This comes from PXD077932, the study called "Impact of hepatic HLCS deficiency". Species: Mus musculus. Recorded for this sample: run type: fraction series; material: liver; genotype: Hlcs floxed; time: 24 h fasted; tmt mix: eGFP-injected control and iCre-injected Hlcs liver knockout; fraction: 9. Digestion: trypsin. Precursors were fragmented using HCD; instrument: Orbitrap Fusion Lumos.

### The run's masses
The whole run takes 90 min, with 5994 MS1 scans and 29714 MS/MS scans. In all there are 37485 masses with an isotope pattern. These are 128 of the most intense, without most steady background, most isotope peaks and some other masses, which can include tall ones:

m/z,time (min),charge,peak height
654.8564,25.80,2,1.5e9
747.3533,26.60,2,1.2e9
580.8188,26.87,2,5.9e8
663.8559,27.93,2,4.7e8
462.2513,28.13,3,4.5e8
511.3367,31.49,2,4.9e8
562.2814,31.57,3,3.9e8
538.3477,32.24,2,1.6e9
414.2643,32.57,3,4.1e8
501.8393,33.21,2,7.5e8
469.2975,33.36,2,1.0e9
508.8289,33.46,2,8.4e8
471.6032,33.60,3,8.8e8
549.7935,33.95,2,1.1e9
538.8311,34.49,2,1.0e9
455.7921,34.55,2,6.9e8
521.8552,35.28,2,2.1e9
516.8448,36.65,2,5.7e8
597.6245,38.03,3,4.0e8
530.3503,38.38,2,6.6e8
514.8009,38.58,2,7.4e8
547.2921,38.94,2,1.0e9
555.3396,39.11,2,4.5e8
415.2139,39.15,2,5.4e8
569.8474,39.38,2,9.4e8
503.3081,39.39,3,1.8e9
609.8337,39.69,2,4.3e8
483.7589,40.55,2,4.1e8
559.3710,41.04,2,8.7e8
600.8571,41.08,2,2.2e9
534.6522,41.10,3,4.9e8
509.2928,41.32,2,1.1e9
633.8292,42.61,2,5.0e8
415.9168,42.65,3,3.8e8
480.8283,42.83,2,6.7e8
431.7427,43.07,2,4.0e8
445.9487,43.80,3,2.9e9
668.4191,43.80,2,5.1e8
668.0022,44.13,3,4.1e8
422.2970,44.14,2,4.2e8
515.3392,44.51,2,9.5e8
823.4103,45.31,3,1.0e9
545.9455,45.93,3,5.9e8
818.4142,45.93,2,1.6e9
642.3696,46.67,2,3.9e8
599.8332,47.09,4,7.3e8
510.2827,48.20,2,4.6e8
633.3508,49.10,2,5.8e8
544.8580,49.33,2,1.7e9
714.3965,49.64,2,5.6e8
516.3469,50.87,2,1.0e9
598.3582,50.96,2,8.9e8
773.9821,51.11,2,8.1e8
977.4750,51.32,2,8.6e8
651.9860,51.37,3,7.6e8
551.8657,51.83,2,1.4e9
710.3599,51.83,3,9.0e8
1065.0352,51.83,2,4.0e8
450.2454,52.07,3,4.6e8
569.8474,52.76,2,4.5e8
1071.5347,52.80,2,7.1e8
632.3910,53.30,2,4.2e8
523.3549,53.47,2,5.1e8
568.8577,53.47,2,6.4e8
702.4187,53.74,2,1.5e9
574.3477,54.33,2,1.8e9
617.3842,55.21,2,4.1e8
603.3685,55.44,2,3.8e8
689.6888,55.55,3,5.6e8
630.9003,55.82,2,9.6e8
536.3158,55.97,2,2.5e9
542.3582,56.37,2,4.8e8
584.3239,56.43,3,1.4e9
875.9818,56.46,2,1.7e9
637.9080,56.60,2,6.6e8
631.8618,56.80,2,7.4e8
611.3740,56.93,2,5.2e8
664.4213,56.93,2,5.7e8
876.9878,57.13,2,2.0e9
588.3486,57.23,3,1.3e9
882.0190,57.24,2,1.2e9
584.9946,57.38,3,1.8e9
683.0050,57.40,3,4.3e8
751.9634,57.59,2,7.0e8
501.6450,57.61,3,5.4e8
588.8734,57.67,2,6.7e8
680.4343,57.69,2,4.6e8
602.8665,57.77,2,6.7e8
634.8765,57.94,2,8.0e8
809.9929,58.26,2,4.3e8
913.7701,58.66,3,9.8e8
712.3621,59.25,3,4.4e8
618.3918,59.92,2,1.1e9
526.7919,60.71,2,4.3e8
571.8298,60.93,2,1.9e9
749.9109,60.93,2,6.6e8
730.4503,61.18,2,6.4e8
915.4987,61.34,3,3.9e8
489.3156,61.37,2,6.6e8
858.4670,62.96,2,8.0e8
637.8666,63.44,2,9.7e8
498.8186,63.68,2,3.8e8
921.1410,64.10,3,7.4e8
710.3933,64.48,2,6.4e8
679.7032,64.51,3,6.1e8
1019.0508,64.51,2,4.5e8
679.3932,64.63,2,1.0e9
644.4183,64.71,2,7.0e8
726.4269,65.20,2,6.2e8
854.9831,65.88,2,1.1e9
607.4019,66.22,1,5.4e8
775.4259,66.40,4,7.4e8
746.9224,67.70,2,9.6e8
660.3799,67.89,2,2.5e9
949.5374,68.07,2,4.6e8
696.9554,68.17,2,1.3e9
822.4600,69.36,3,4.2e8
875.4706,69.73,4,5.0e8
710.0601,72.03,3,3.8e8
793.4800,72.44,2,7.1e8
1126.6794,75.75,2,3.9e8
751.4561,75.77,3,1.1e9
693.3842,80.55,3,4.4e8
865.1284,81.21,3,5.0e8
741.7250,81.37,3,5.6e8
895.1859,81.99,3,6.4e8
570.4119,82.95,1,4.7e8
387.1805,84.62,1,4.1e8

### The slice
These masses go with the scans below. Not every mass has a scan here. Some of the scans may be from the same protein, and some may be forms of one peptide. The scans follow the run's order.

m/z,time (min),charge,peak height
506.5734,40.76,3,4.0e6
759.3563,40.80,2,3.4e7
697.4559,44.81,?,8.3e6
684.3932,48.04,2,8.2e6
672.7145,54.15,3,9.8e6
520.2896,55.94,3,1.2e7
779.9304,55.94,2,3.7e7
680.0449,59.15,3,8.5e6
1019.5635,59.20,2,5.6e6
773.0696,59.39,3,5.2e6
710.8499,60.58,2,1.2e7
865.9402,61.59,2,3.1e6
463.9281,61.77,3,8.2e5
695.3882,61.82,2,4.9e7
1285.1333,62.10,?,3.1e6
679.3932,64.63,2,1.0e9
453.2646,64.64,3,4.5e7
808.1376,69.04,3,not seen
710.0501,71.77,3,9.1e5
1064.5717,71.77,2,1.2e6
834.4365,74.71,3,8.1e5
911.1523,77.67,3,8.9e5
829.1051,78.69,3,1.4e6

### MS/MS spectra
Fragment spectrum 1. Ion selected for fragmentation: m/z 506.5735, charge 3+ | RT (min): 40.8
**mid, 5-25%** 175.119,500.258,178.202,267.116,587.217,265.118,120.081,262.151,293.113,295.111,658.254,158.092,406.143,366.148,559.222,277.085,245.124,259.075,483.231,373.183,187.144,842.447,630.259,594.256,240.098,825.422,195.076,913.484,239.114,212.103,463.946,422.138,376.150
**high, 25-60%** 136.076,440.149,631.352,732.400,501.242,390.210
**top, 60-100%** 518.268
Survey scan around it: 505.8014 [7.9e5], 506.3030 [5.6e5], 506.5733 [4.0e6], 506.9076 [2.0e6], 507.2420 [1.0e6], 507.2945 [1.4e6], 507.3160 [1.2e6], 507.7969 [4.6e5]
Peak identities: 175.119 -> y1+ +R, 262.151 -> y2+ +S, 390.210 -> y3+ +Q, 518.268 -> y4+ +Q, 631.352 -> y5+ +L, 732.400 -> y6+ +T, 293.113 -> b2+ +YE, 440.149 -> b3+ +M(ox), 587.217 -> b4+ +F, 658.254 -> b5+ +A, 158.092 -> y1-NH3+, 245.124 -> y2-NH3+, 373.183 -> y3-NH3+, 500.258 -> y4-H2O+, 501.242 -> y4-NH3+, 842.447 -> y7-H2O+, 913.484 -> y8-H2O+, 376.150 -> b3-CH4SO+, 422.138 -> b3-H2O+, 594.256 -> b5-CH4SO+, 265.118 -> a2+, 559.222 -> a4+, 630.259 -> a5+, 259.075 -> internal-EM(ox)-H2O, 267.116 -> internal-M(ox)F-CO, 277.085 -> internal-EM(ox), 295.111 -> internal-M(ox)F, 366.148 -> internal-M(ox)FA, 120.081 -> immonium F, 136.076 -> immonium Y
Assignment: YEM(ox)FAQTLQQSR, 99%
Source protein: Transitional endoplasmic reticulum ATPase (Vcp, Q01853)

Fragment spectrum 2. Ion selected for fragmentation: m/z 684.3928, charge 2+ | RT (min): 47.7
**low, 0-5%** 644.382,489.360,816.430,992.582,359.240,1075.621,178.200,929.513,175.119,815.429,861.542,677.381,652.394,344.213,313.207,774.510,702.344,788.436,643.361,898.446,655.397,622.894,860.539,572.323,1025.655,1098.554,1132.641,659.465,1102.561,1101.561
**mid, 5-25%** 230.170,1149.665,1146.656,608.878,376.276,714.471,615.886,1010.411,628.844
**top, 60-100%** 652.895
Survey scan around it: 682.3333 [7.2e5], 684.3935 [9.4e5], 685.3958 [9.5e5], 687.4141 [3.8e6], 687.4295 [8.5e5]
Peak identities: 376.276 -> y1+ +K(tmt), 489.360 -> y2+ +L, 659.465 -> y4+ +GI, 860.539 -> y6+ +SN, 702.344 -> b5-CH4SO+, 815.429 -> b6-CH4SO+, 652.394 -> p-CH4SO++, 230.170 -> whole tag
Assignment: (tmt)-M(ox)MSNGILK(tmt), 60%; or (tmt)-MM(ox)SNGILK(tmt), 30%
The site of the modification is ambiguous.
Source protein: Adenosylhomocysteinase (Ahcy, P50247)

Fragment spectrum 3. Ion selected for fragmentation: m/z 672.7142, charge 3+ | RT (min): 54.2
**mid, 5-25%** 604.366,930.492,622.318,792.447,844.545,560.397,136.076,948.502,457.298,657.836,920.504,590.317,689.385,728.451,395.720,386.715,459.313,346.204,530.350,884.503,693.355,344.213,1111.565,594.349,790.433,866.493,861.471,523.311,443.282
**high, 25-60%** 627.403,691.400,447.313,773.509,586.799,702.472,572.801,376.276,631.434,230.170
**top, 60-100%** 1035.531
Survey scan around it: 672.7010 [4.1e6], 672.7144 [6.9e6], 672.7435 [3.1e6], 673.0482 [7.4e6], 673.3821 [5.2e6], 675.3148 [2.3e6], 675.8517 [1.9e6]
Peak identities: 376.276 -> y1+ +K(tmt), 447.313 -> y2+ +A, 560.397 -> y3+ +I, 631.434 -> y4+ +A, 702.472 -> y5+ +A, 773.509 -> y6+ +A, 844.545 -> y7+ +A, 344.213 -> b1+ +(tmt)-N, 457.298 -> b2+ +I, 604.366 -> b3+ +F, 691.400 -> b4+ +S, 792.447 -> b5+ +T, 920.504 -> b6+ +Q, 1035.531 -> b7+ +D, 586.799 -> b8++ +H, 622.318 -> b9++ +A, 657.836 -> b10++ +A, 693.355 -> b11++ +A, 230.170 -> whole tag
Assignment: (tmt)-NIFSTQDHAAAAIAK(tmt), 99%
Source protein: Adenosylhomocysteinase (Ahcy, P50247)

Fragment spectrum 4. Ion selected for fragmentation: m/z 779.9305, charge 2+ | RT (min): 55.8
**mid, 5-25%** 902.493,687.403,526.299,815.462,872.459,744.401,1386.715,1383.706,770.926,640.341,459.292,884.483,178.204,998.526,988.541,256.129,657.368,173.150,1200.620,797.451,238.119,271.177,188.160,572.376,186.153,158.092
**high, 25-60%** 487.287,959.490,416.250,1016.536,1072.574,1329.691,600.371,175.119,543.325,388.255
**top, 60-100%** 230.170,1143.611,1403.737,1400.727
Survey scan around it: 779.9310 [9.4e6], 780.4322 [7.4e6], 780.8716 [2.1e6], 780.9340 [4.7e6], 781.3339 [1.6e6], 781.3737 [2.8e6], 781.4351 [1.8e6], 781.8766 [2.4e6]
Peak identities: 175.119 -> y1+ +R, 543.325 -> y5+, 657.368 -> y6+ +N, 744.401 -> y7+ +S, 872.459 -> y8+ +Q, 959.490 -> y9+ +S, 1072.574 -> y10+ +L, 1143.611 -> y11+ +A, 416.250 -> b1+ +(tmt)-W, 487.287 -> b2+ +A, 600.371 -> b3+ +L, 687.403 -> b4+ +S, 815.462 -> b5+ +Q, 902.493 -> b6+ +S, 1016.536 -> b7+ +N, 1200.620 -> b9+ +PS, 158.092 -> y1-NH3+, 271.177 -> y2-NH3+, 526.299 -> y5-NH3+, 640.341 -> y6-NH3+, 797.451 -> b5-H2O+, 884.483 -> b6-H2O+, 998.526 -> b7-H2O+, 388.255 -> a1+, 459.292 -> a2+, 572.376 -> a3+, 988.541 -> a7+, 770.926 -> p-H2O++, 238.119 -> internal-PSA-H2O, 256.129 -> internal-PSA, 230.170 -> whole tag
Assignment: (tmt)-WALSQSNPSALR, 99%
Source protein: Transitional endoplasmic reticulum ATPase (Vcp, Q01853)

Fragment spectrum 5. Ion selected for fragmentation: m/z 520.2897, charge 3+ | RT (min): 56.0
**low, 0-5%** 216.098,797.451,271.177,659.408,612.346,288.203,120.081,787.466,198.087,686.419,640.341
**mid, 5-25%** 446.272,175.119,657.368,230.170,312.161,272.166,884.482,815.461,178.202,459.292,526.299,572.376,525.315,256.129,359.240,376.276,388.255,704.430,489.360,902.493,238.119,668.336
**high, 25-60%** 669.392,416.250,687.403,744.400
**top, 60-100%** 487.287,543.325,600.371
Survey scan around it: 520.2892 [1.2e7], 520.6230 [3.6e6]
Same neutral mass as scan 4, at another charge and at about the same time. Shared peaks include that scan's b3+, b4+, b5+, b6+, y1+, y5+, y6+ and y7+.
Peak identities: 175.119 -> y1+ +R, 288.203 -> y2+ +L, 359.240 -> y3+ +A, 446.272 -> y4+ +S, 543.325 -> y5+ +P, 272.166 -> y5++, 657.368 -> y6+ +N, 744.400 -> y7+ +S, 416.250 -> b1+ +(tmt)-W, 487.287 -> b2+ +A, 600.371 -> b3+ +L, 687.403 -> b4+ +S, 815.461 -> b5+ +Q, 902.493 -> b6+ +S, 271.177 -> y2-NH3+, 525.315 -> y5-H2O+, 526.299 -> y5-NH3+, 640.341 -> y6-NH3+, 669.392 -> b4-H2O+, 797.451 -> b5-H2O+, 884.482 -> b6-H2O+, 388.255 -> a1+, 459.292 -> a2+, 572.376 -> a3+, 659.408 -> a4+, 787.466 -> a5+, 198.087 -> internal-SQ-H2O, 216.098 -> internal-SQ, 238.119 -> internal-PSA-H2O, 256.129 -> internal-PSA, 230.170 -> whole tag
Assignment: (tmt)-WALSQSNPSALR, 99%
Source protein: Transitional endoplasmic reticulum ATPase (Vcp, Q01853)

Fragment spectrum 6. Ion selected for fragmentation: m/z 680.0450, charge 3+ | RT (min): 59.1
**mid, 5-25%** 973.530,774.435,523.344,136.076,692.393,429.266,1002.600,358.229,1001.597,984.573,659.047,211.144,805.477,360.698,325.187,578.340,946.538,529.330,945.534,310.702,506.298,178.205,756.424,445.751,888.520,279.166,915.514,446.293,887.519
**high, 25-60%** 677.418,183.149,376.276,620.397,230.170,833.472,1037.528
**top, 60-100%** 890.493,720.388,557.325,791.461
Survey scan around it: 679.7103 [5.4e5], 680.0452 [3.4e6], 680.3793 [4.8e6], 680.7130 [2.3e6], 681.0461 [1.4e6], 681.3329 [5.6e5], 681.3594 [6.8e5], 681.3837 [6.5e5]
Peak identities: 376.276 -> y1+ +K(tmt), 523.344 -> y2+ +F, 620.397 -> y3+ +P, 310.702 -> y3++, 677.418 -> y4+ +G, 791.461 -> y5+ +N, 1001.597 -> y7+ +PI, 358.229 -> b1+ +(tmt)-Q, 429.266 -> b2+ +A, 557.325 -> b3+ +Q, 720.388 -> b4+ +Y, 833.472 -> b5+ +L, 890.493 -> b6+ +G, 1037.528 -> b7+ +M(ox), 774.435 -> y5-NH3+, 887.519 -> y6-NH3+, 984.573 -> y7-NH3+, 973.530 -> b7-CH4SO+, 529.330 -> a3+, 692.393 -> a4+, 805.477 -> a5+, 183.149 -> internal-PI-CO, 211.144 -> internal-PI, 325.187 -> internal-PIN, 136.076 -> immonium Y, 230.170 -> whole tag, 888.520 -> y6-NH3+ 13C, 1002.600 -> y7+ 13C
Assignment: (tmt)-QAQYLGM(ox)PINGPFK(tmt), 99%
Source protein: Adenosylhomocysteinase (Ahcy, P50247)

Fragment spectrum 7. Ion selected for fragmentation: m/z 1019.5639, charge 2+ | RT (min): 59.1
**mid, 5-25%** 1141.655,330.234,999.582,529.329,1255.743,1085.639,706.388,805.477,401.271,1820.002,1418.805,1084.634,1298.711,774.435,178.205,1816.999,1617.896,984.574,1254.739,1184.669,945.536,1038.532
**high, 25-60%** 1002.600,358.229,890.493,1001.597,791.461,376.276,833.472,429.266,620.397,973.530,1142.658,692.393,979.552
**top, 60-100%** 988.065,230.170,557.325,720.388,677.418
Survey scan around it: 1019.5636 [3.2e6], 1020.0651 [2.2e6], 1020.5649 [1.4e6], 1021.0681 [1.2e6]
The same neutral mass as scan 6, in a different charge state and at about the same time. The peaks in common include scan 6's b4+, b5+, b6+, y1+, y3+, y4+, y5+ and y7+.
Peak identities: 376.276 -> y1+ +K(tmt), 620.397 -> y3+ +PF, 677.418 -> y4+ +G, 791.461 -> y5+ +N, 1001.597 -> y7+ +PI, 358.229 -> b1+ +(tmt)-Q, 429.266 -> b2+ +A, 557.325 -> b3+ +Q, 720.388 -> b4+ +Y, 833.472 -> b5+ +L, 890.493 -> b6+ +G, 774.435 -> y5-NH3+, 984.574 -> y7-NH3+, 1084.634 -> y8-CH4SO+, 1141.655 -> y9-CH4SO+, 1254.739 -> y10-CH4SO+, 973.530 -> b7-CH4SO+, 330.234 -> a1+, 401.271 -> a2+, 529.329 -> a3+, 692.393 -> a4+, 805.477 -> a5+, 230.170 -> whole tag, 1002.600 -> y7+ 13C, 1085.639 -> y8-CH4SO+ 13C
Assignment: (tmt)-QAQYLGM(ox)PINGPFK(tmt), 99%
Source protein: Adenosylhomocysteinase (Ahcy, P50247)

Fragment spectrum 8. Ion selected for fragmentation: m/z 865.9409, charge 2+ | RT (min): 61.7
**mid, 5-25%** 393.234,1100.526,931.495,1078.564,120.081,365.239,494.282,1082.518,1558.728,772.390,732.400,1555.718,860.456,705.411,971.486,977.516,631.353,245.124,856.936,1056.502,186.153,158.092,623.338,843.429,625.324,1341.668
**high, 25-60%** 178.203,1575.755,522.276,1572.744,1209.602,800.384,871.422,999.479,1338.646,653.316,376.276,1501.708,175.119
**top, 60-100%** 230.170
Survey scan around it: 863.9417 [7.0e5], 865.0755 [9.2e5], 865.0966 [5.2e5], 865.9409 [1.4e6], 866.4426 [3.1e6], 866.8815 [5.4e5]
Compared with scan 1, the neutral mass is about 213.17 Da heavier. Recurring here: scan 1's y1+, y5+ and y6+. Moved by the same mass: scan 1's b3+ to 653.316, b4+ to 800.384, b5+ to 871.422.
Peak identities: 175.119 -> y1+ +R, 631.353 -> y5+, 732.400 -> y6+ +T, 860.456 -> y7+ +Q, 931.495 -> y8+ +A, 1078.564 -> y9+ +F, 1209.602 -> y10+ +M, 1338.646 -> y11+ +E, 393.234 -> b1+ +(tmt)-Y, 522.276 -> b2+ +E, 653.316 -> b3+ +M, 800.384 -> b4+ +F, 871.422 -> b5+ +A, 999.479 -> b6+ +Q, 1100.526 -> b7+ +T, 1341.668 -> b9+ +LQ, 158.092 -> y1-NH3+, 245.124 -> y2-NH3+, 843.429 -> y7-NH3+, 1082.518 -> b7-H2O+, 365.239 -> a1+, 494.282 -> a2+, 625.324 -> a3+, 772.390 -> a4+, 971.486 -> a6+, 856.936 -> p-H2O++, 120.081 -> immonium F, 230.170 -> whole tag
Assignment: (tmt)-YEMFAQTLQQSR, 99%
Source protein: Transitional endoplasmic reticulum ATPase (Vcp, Q01853)

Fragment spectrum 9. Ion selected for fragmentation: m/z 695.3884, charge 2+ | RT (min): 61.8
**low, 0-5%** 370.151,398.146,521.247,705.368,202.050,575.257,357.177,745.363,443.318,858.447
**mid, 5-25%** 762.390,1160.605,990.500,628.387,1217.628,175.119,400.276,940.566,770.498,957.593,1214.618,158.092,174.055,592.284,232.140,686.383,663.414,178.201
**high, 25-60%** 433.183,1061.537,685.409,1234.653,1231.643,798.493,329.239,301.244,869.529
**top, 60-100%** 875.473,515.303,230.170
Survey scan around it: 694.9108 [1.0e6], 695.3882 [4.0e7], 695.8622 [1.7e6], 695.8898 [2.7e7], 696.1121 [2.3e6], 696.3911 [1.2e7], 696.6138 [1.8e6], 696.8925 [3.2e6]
Peak identities: 175.119 -> y1+ +R, 232.140 -> y2+ +G, 521.247 -> y4+ +AW(diox), 592.284 -> y5+ +A, 705.368 -> y6+ +L, 762.390 -> y7+ +G, 875.473 -> y8+ +I, 990.500 -> y9+ +D, 1061.537 -> y10+ +A, 329.239 -> b1+ +(tmt)-V, 400.276 -> b2+ +A, 515.303 -> b3+ +D, 628.387 -> b4+ +I, 685.409 -> b5+ +G, 798.493 -> b6+ +L, 869.529 -> b7+ +A, 940.566 -> b8+ +A, 158.092 -> y1-NH3+, 433.183 -> y3-NH3+, 575.257 -> y5-NH3+, 745.363 -> y7-NH3+, 858.447 -> y8-NH3+, 301.244 -> a1+, 770.498 -> a6+, 686.383 -> p-H2O++, 357.177 -> internal-ADIG, 230.170 -> whole tag
Assignment: (tmt)-VADIGLAAW(diox)GR, 90%
Source protein: Adenosylhomocysteinase (Ahcy, P50247)

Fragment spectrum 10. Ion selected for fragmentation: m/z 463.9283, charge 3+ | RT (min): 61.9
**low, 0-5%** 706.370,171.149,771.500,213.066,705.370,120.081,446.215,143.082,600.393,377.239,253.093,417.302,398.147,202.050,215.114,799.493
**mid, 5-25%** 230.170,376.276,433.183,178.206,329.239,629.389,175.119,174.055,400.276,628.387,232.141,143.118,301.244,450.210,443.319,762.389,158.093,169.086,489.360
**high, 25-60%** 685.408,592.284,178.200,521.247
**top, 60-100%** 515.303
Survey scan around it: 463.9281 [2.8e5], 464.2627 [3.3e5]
Same neutral mass as scan 9, at another charge and at about the same time. Recurring here: scan 9's b4+, b5+, y1+, y2+, y4+, y5+, y6+ and y7+.
Peak identities: 175.119 -> y1+ +R, 232.141 -> y2+ +G, 450.210 -> y3+ +W(diox), 521.247 -> y4+ +A, 592.284 -> y5+ +A, 705.370 -> y6+ +L, 762.389 -> y7+ +G, 329.239 -> b1+ +(tmt)-V, 400.276 -> b2+ +A, 515.303 -> b3+ +D, 628.387 -> b4+ +I, 685.408 -> b5+ +G, 158.093 -> y1-NH3+, 215.114 -> y2-NH3+, 433.183 -> y3-NH3+, 301.244 -> a1+, 600.393 -> a4+, 143.082 -> internal-AA, 230.170 -> whole tag
Assignment: (tmt)-VADIGLAAW(diox)GR, 90%
Source protein: Adenosylhomocysteinase (Ahcy, P50247)

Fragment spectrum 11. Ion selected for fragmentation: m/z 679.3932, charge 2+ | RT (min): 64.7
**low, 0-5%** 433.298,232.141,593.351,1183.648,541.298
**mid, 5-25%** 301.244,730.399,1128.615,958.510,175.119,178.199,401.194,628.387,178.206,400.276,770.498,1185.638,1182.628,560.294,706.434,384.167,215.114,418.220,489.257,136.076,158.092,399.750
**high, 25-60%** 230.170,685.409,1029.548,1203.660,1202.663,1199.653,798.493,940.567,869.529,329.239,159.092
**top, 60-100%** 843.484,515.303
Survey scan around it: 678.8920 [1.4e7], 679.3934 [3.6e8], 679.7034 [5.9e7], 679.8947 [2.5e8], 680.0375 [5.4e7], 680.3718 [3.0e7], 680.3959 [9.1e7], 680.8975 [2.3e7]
Compared with scan 9, this peptide measures about 31.99 Da lighter. Shared peaks include that scan's b3+, b4+, b5+, b6+, b7+, b8+, y1+ and y2+. Shifted by that mass: scan 9's y4+ to 489.257, y5+ to 560.294, y7+ to 730.399, y8+ to 843.484, y9+ to 958.510.
Peak identities: 175.119 -> y1+ +R, 232.141 -> y2+ +G, 418.220 -> y3+ +W, 489.257 -> y4+ +A, 560.294 -> y5+ +A, 730.399 -> y7+ +GL, 843.484 -> y8+ +I, 958.510 -> y9+ +D, 1029.548 -> y10+ +A, 329.239 -> b1+ +(tmt)-V, 400.276 -> b2+ +A, 515.303 -> b3+ +D, 628.387 -> b4+ +I, 685.409 -> b5+ +G, 798.493 -> b6+ +L, 869.529 -> b7+ +A, 940.567 -> b8+ +A, 158.092 -> y1-NH3+, 215.114 -> y2-NH3+, 401.194 -> y3-NH3+, 301.244 -> a1+, 770.498 -> a6+, 159.092 -> immonium W, 230.170 -> whole tag
Assignment: (tmt)-VADIGLAAWGR, 99%
Source protein: Adenosylhomocysteinase (Ahcy, P50247)

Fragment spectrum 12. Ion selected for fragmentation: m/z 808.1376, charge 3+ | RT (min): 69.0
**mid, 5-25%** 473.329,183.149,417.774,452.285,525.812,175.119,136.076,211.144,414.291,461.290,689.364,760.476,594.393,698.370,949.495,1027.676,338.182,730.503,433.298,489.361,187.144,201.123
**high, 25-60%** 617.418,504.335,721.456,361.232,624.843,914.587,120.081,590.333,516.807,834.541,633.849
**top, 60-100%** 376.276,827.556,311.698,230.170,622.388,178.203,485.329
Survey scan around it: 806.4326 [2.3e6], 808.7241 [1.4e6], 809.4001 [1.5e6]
Peak identities: 376.276 -> y1+ +K(tmt), 504.335 -> y2+ +Q, 617.418 -> y3+ +L, 730.503 -> y4+ +L, 827.556 -> y5+ +P, 914.587 -> y6+ +S, 1027.676 -> y7+ +L, 414.291 -> b2+ +(tmt)-AL, 485.329 -> b3+ +A, 622.388 -> b4+ +H, 311.698 -> b4++, 721.456 -> b5+ +V, 361.232 -> b5++, 834.541 -> b6+ +L, 417.774 -> b6++, 461.290 -> b7++ +S, 525.812 -> b8++ +E, 590.333 -> b9++ +E, 633.849 -> b10++ +S, 698.370 -> b11++ +E, 452.285 -> b7-H2O++, 516.807 -> b8-H2O++, 624.843 -> b10-H2O++, 689.364 -> b11-H2O++, 594.393 -> a4+, 183.149 -> internal-PL-CO, 201.123 -> internal-LS, 211.144 -> internal-PL, 230.170 -> whole tag
Assignment: (tmt)-ALAHVLSEESELSPLLQK(tmt), 99%
Source protein: Sec1 family domain-containing protein 2 (Scfd2, Q8BTY8)

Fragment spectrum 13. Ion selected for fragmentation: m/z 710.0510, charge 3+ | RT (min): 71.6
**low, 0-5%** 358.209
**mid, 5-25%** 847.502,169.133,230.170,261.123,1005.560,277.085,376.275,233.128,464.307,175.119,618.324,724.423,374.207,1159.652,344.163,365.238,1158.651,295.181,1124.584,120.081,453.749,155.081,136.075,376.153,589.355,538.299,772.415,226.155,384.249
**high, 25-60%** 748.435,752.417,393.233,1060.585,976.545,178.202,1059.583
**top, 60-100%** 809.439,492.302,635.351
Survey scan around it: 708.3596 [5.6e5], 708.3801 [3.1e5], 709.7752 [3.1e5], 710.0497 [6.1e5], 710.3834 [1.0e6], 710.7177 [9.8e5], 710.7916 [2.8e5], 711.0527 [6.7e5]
Peak identities: 175.119 -> y1+ +R, 538.299 -> y4+ +YLS, 635.351 -> y5+ +P, 748.435 -> y6+ +L, 847.502 -> y7+ +V, 976.545 -> y8+ +E, 393.233 -> b1+ +(tmt)-Y, 492.302 -> b2+ +V, 589.355 -> b3+ +P, 752.417 -> b4+ +Y, 809.439 -> b5+ +G, 1005.560 -> b7+ +PV, 358.209 -> y3-NH3+, 618.324 -> y5-NH3+, 1059.583 -> y9-CH4SO+, 1158.651 -> y10-CH4SO+, 365.238 -> a1+, 464.307 -> a2+, 724.423 -> a4+, 155.081 -> internal-GP, 233.128 -> internal-PY-CO, 261.123 -> internal-PY, 277.085 -> internal-M(ox)E, 344.163 -> internal-PVM(ox), 374.207 -> internal-LPY, 376.153 -> internal-VM(ox)E, 136.075 -> immonium Y, 230.170 -> whole tag, 1060.585 -> y9-CH4SO+ 13C, 1159.652 -> y10-CH4SO+ 13C
Assignment: (tmt)-YVPYGPVM(ox)EVLPYLSR, 99%
Source protein: Proline dehydrogenase 1, mitochondrial (Prodh, Q9WU79)

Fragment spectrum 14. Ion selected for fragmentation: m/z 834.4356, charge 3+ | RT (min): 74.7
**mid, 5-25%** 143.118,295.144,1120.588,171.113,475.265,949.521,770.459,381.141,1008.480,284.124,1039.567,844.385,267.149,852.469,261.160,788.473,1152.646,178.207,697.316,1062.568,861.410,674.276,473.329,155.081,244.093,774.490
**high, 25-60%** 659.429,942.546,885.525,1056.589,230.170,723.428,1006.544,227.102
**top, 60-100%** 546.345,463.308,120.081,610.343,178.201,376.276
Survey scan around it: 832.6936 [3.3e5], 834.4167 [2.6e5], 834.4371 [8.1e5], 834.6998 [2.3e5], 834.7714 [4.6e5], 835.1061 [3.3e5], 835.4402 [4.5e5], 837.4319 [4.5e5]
Peak identities: 376.276 -> y1+ +K(tmt), 463.308 -> y2+ +S, 610.343 -> y3+ +M(ox), 723.428 -> y4+ +I, 852.469 -> y5+ +E, 949.521 -> y6+ +P, 475.265 -> y6++, 1006.544 -> y7+ +G, 1120.588 -> y8+ +N, 171.113 -> b2+ +AV, 861.410 -> b9+, 1008.480 -> b10+ +F, 546.345 -> y3-CH4SO+, 659.429 -> y4-CH4SO+, 788.473 -> y5-CH4SO+, 885.525 -> y6-CH4SO+, 942.546 -> y7-CH4SO+, 1056.589 -> y8-CH4SO+, 697.316 -> b8-NH3+, 844.385 -> b9-NH3+, 143.118 -> a2+, 155.081 -> internal-GP, 227.102 -> internal-PE, 244.093 -> internal-NE, 261.160 -> internal-FL, 267.149 -> internal-FF-CO, 284.124 -> internal-GPE, 295.144 -> internal-FF, 120.081 -> immonium F, 230.170 -> whole tag
Assignment: AVANETGAFFFLINGPEIM(ox)SK(tmt), 99%
Source protein: Transitional endoplasmic reticulum ATPase (Vcp, Q01853)

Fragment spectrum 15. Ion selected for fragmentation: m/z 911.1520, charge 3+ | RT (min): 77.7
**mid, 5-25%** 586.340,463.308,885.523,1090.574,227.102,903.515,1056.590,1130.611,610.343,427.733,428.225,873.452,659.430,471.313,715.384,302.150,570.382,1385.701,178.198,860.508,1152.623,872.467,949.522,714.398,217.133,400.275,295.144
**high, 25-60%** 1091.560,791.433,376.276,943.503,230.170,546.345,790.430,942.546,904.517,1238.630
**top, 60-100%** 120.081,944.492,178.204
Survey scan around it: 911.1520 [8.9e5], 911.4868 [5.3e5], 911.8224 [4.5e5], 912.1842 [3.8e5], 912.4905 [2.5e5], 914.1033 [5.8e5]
Compared with scan 14, the neutral mass is about 230.15 Da heavier. The peaks in common include scan 14's y1+, y2+, y3+ and y6+. Shifted by that mass: scan 14's b9+ to 1091.560, b10+ to 1238.630.
Peak identities: 376.276 -> y1+ +K(tmt), 463.308 -> y2+ +S, 610.343 -> y3+ +M(ox), 949.522 -> y6+ +PEI, 400.275 -> b2+ +(tmt)-AV, 471.313 -> b3+ +A, 586.340 -> b4+ +N(deam), 715.384 -> b5+ +E, 873.452 -> b7+ +TG, 944.492 -> b8+ +A, 1091.560 -> b9+ +F, 1238.630 -> b10+ +F, 1385.701 -> b11+ +F, 546.345 -> y3-CH4SO+, 659.430 -> y4-CH4SO+, 885.523 -> y6-CH4SO+, 942.546 -> y7-CH4SO+, 1056.590 -> y8-CH4SO+, 227.102 -> internal-PE, 295.144 -> internal-FF, 120.081 -> immonium F, 230.170 -> whole tag
Assignment: (tmt)-AVAN(deam)ETGAFFFLINGPEIM(ox)SK(tmt), 99%
Source protein: Transitional endoplasmic reticulum ATPase (Vcp, Q01853)

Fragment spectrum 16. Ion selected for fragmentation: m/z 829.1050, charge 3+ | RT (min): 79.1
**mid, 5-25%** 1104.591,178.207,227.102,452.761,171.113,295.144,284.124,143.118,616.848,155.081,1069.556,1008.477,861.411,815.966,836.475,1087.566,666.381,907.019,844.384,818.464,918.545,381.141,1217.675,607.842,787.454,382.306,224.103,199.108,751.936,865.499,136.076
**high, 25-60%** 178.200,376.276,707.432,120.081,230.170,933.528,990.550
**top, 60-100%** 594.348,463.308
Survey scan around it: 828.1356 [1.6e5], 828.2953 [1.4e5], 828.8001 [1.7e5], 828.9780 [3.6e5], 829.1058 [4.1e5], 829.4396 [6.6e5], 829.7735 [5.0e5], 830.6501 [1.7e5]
Relative to scan 14, the neutral mass is about 15.99 Da lighter. Shared peaks include scan 14's b2+, b9+, b10+, y1+ and y2+. Moved by the same mass: that scan's y3+ to 594.348, y4+ to 707.432, y5+ to 836.475, y6+ to 933.528, y7+ to 990.550.
Peak identities: 376.276 -> y1+ +K(tmt), 463.308 -> y2+ +S, 594.348 -> y3+ +M, 707.432 -> y4+ +I, 836.475 -> y5+ +E, 933.528 -> y6+ +P, 990.550 -> y7+ +G, 1104.591 -> y8+ +N, 1217.675 -> y9+ +I, 171.113 -> b2+ +AV, 861.411 -> b9+, 1008.477 -> b10+ +F, 818.464 -> y5-H2O+, 1087.566 -> y8-NH3+, 844.384 -> b9-NH3+, 143.118 -> a2+, 155.081 -> internal-GP, 199.108 -> internal-PE-CO, 227.102 -> internal-PE, 284.124 -> internal-GPE, 295.144 -> internal-FF, 120.081 -> immonium F, 230.170 -> whole tag
Assignment: AVANETGAFFFLINGPEIMSK(tmt), 99%
Source protein: Transitional endoplasmic reticulum ATPase (Vcp, Q01853)

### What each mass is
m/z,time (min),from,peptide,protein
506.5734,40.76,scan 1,YEM(ox)FAQTLQQSR,Vcp
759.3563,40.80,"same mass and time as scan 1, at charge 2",YEM(ox)FAQTLQQSR,Vcp
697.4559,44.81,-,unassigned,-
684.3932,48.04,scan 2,(tmt)-M(ox)MSNGILK(tmt) (site uncertain),Ahcy
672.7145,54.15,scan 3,(tmt)-NIFSTQDHAAAAIAK(tmt),Ahcy
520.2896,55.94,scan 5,(tmt)-WALSQSNPSALR,Vcp
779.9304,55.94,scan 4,(tmt)-WALSQSNPSALR,Vcp
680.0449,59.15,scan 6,(tmt)-QAQYLGM(ox)PINGPFK(tmt),Ahcy
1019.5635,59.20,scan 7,(tmt)-QAQYLGM(ox)PINGPFK(tmt),Ahcy
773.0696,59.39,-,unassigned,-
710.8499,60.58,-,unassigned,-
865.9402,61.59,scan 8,(tmt)-YEMFAQTLQQSR,Vcp
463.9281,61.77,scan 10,(tmt)-VADIGLAAW(diox)GR,Ahcy
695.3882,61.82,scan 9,(tmt)-VADIGLAAW(diox)GR,Ahcy
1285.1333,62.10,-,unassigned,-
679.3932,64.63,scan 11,(tmt)-VADIGLAAWGR,Ahcy
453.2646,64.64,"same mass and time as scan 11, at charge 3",(tmt)-VADIGLAAWGR,Ahcy
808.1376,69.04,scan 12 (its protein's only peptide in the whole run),(tmt)-ALAHVLSEESELSPLLQK(tmt),Scfd2 (rests on one peptide)
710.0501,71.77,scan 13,(tmt)-YVPYGPVM(ox)EVLPYLSR,Prodh
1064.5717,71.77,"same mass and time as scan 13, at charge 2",(tmt)-YVPYGPVM(ox)EVLPYLSR,Prodh
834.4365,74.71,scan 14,AVANETGAFFFLINGPEIM(ox)SK(tmt),Vcp
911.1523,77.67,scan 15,(tmt)-AVAN(deam)ETGAFFFLINGPEIM(ox)SK(tmt),Vcp
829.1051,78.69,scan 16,AVANETGAFFFLINGPEIMSK(tmt),Vcp

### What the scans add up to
- Scans 1, 4, 5, 8, 14, 15 and 16: 3 peptides of Transitional endoplasmic reticulum ATPase (Vcp, Q01853). These scans cover residues 257-277, 454-465 and 755-766 of its 806 residues.
- Scans 2, 3, 6, 7, 9, 10 and 11: 4 peptides of Adenosylhomocysteinase (Ahcy, P50247). These scans cover residues 9-19, 80-94, 167-174 and 413-426 of its 432 residues.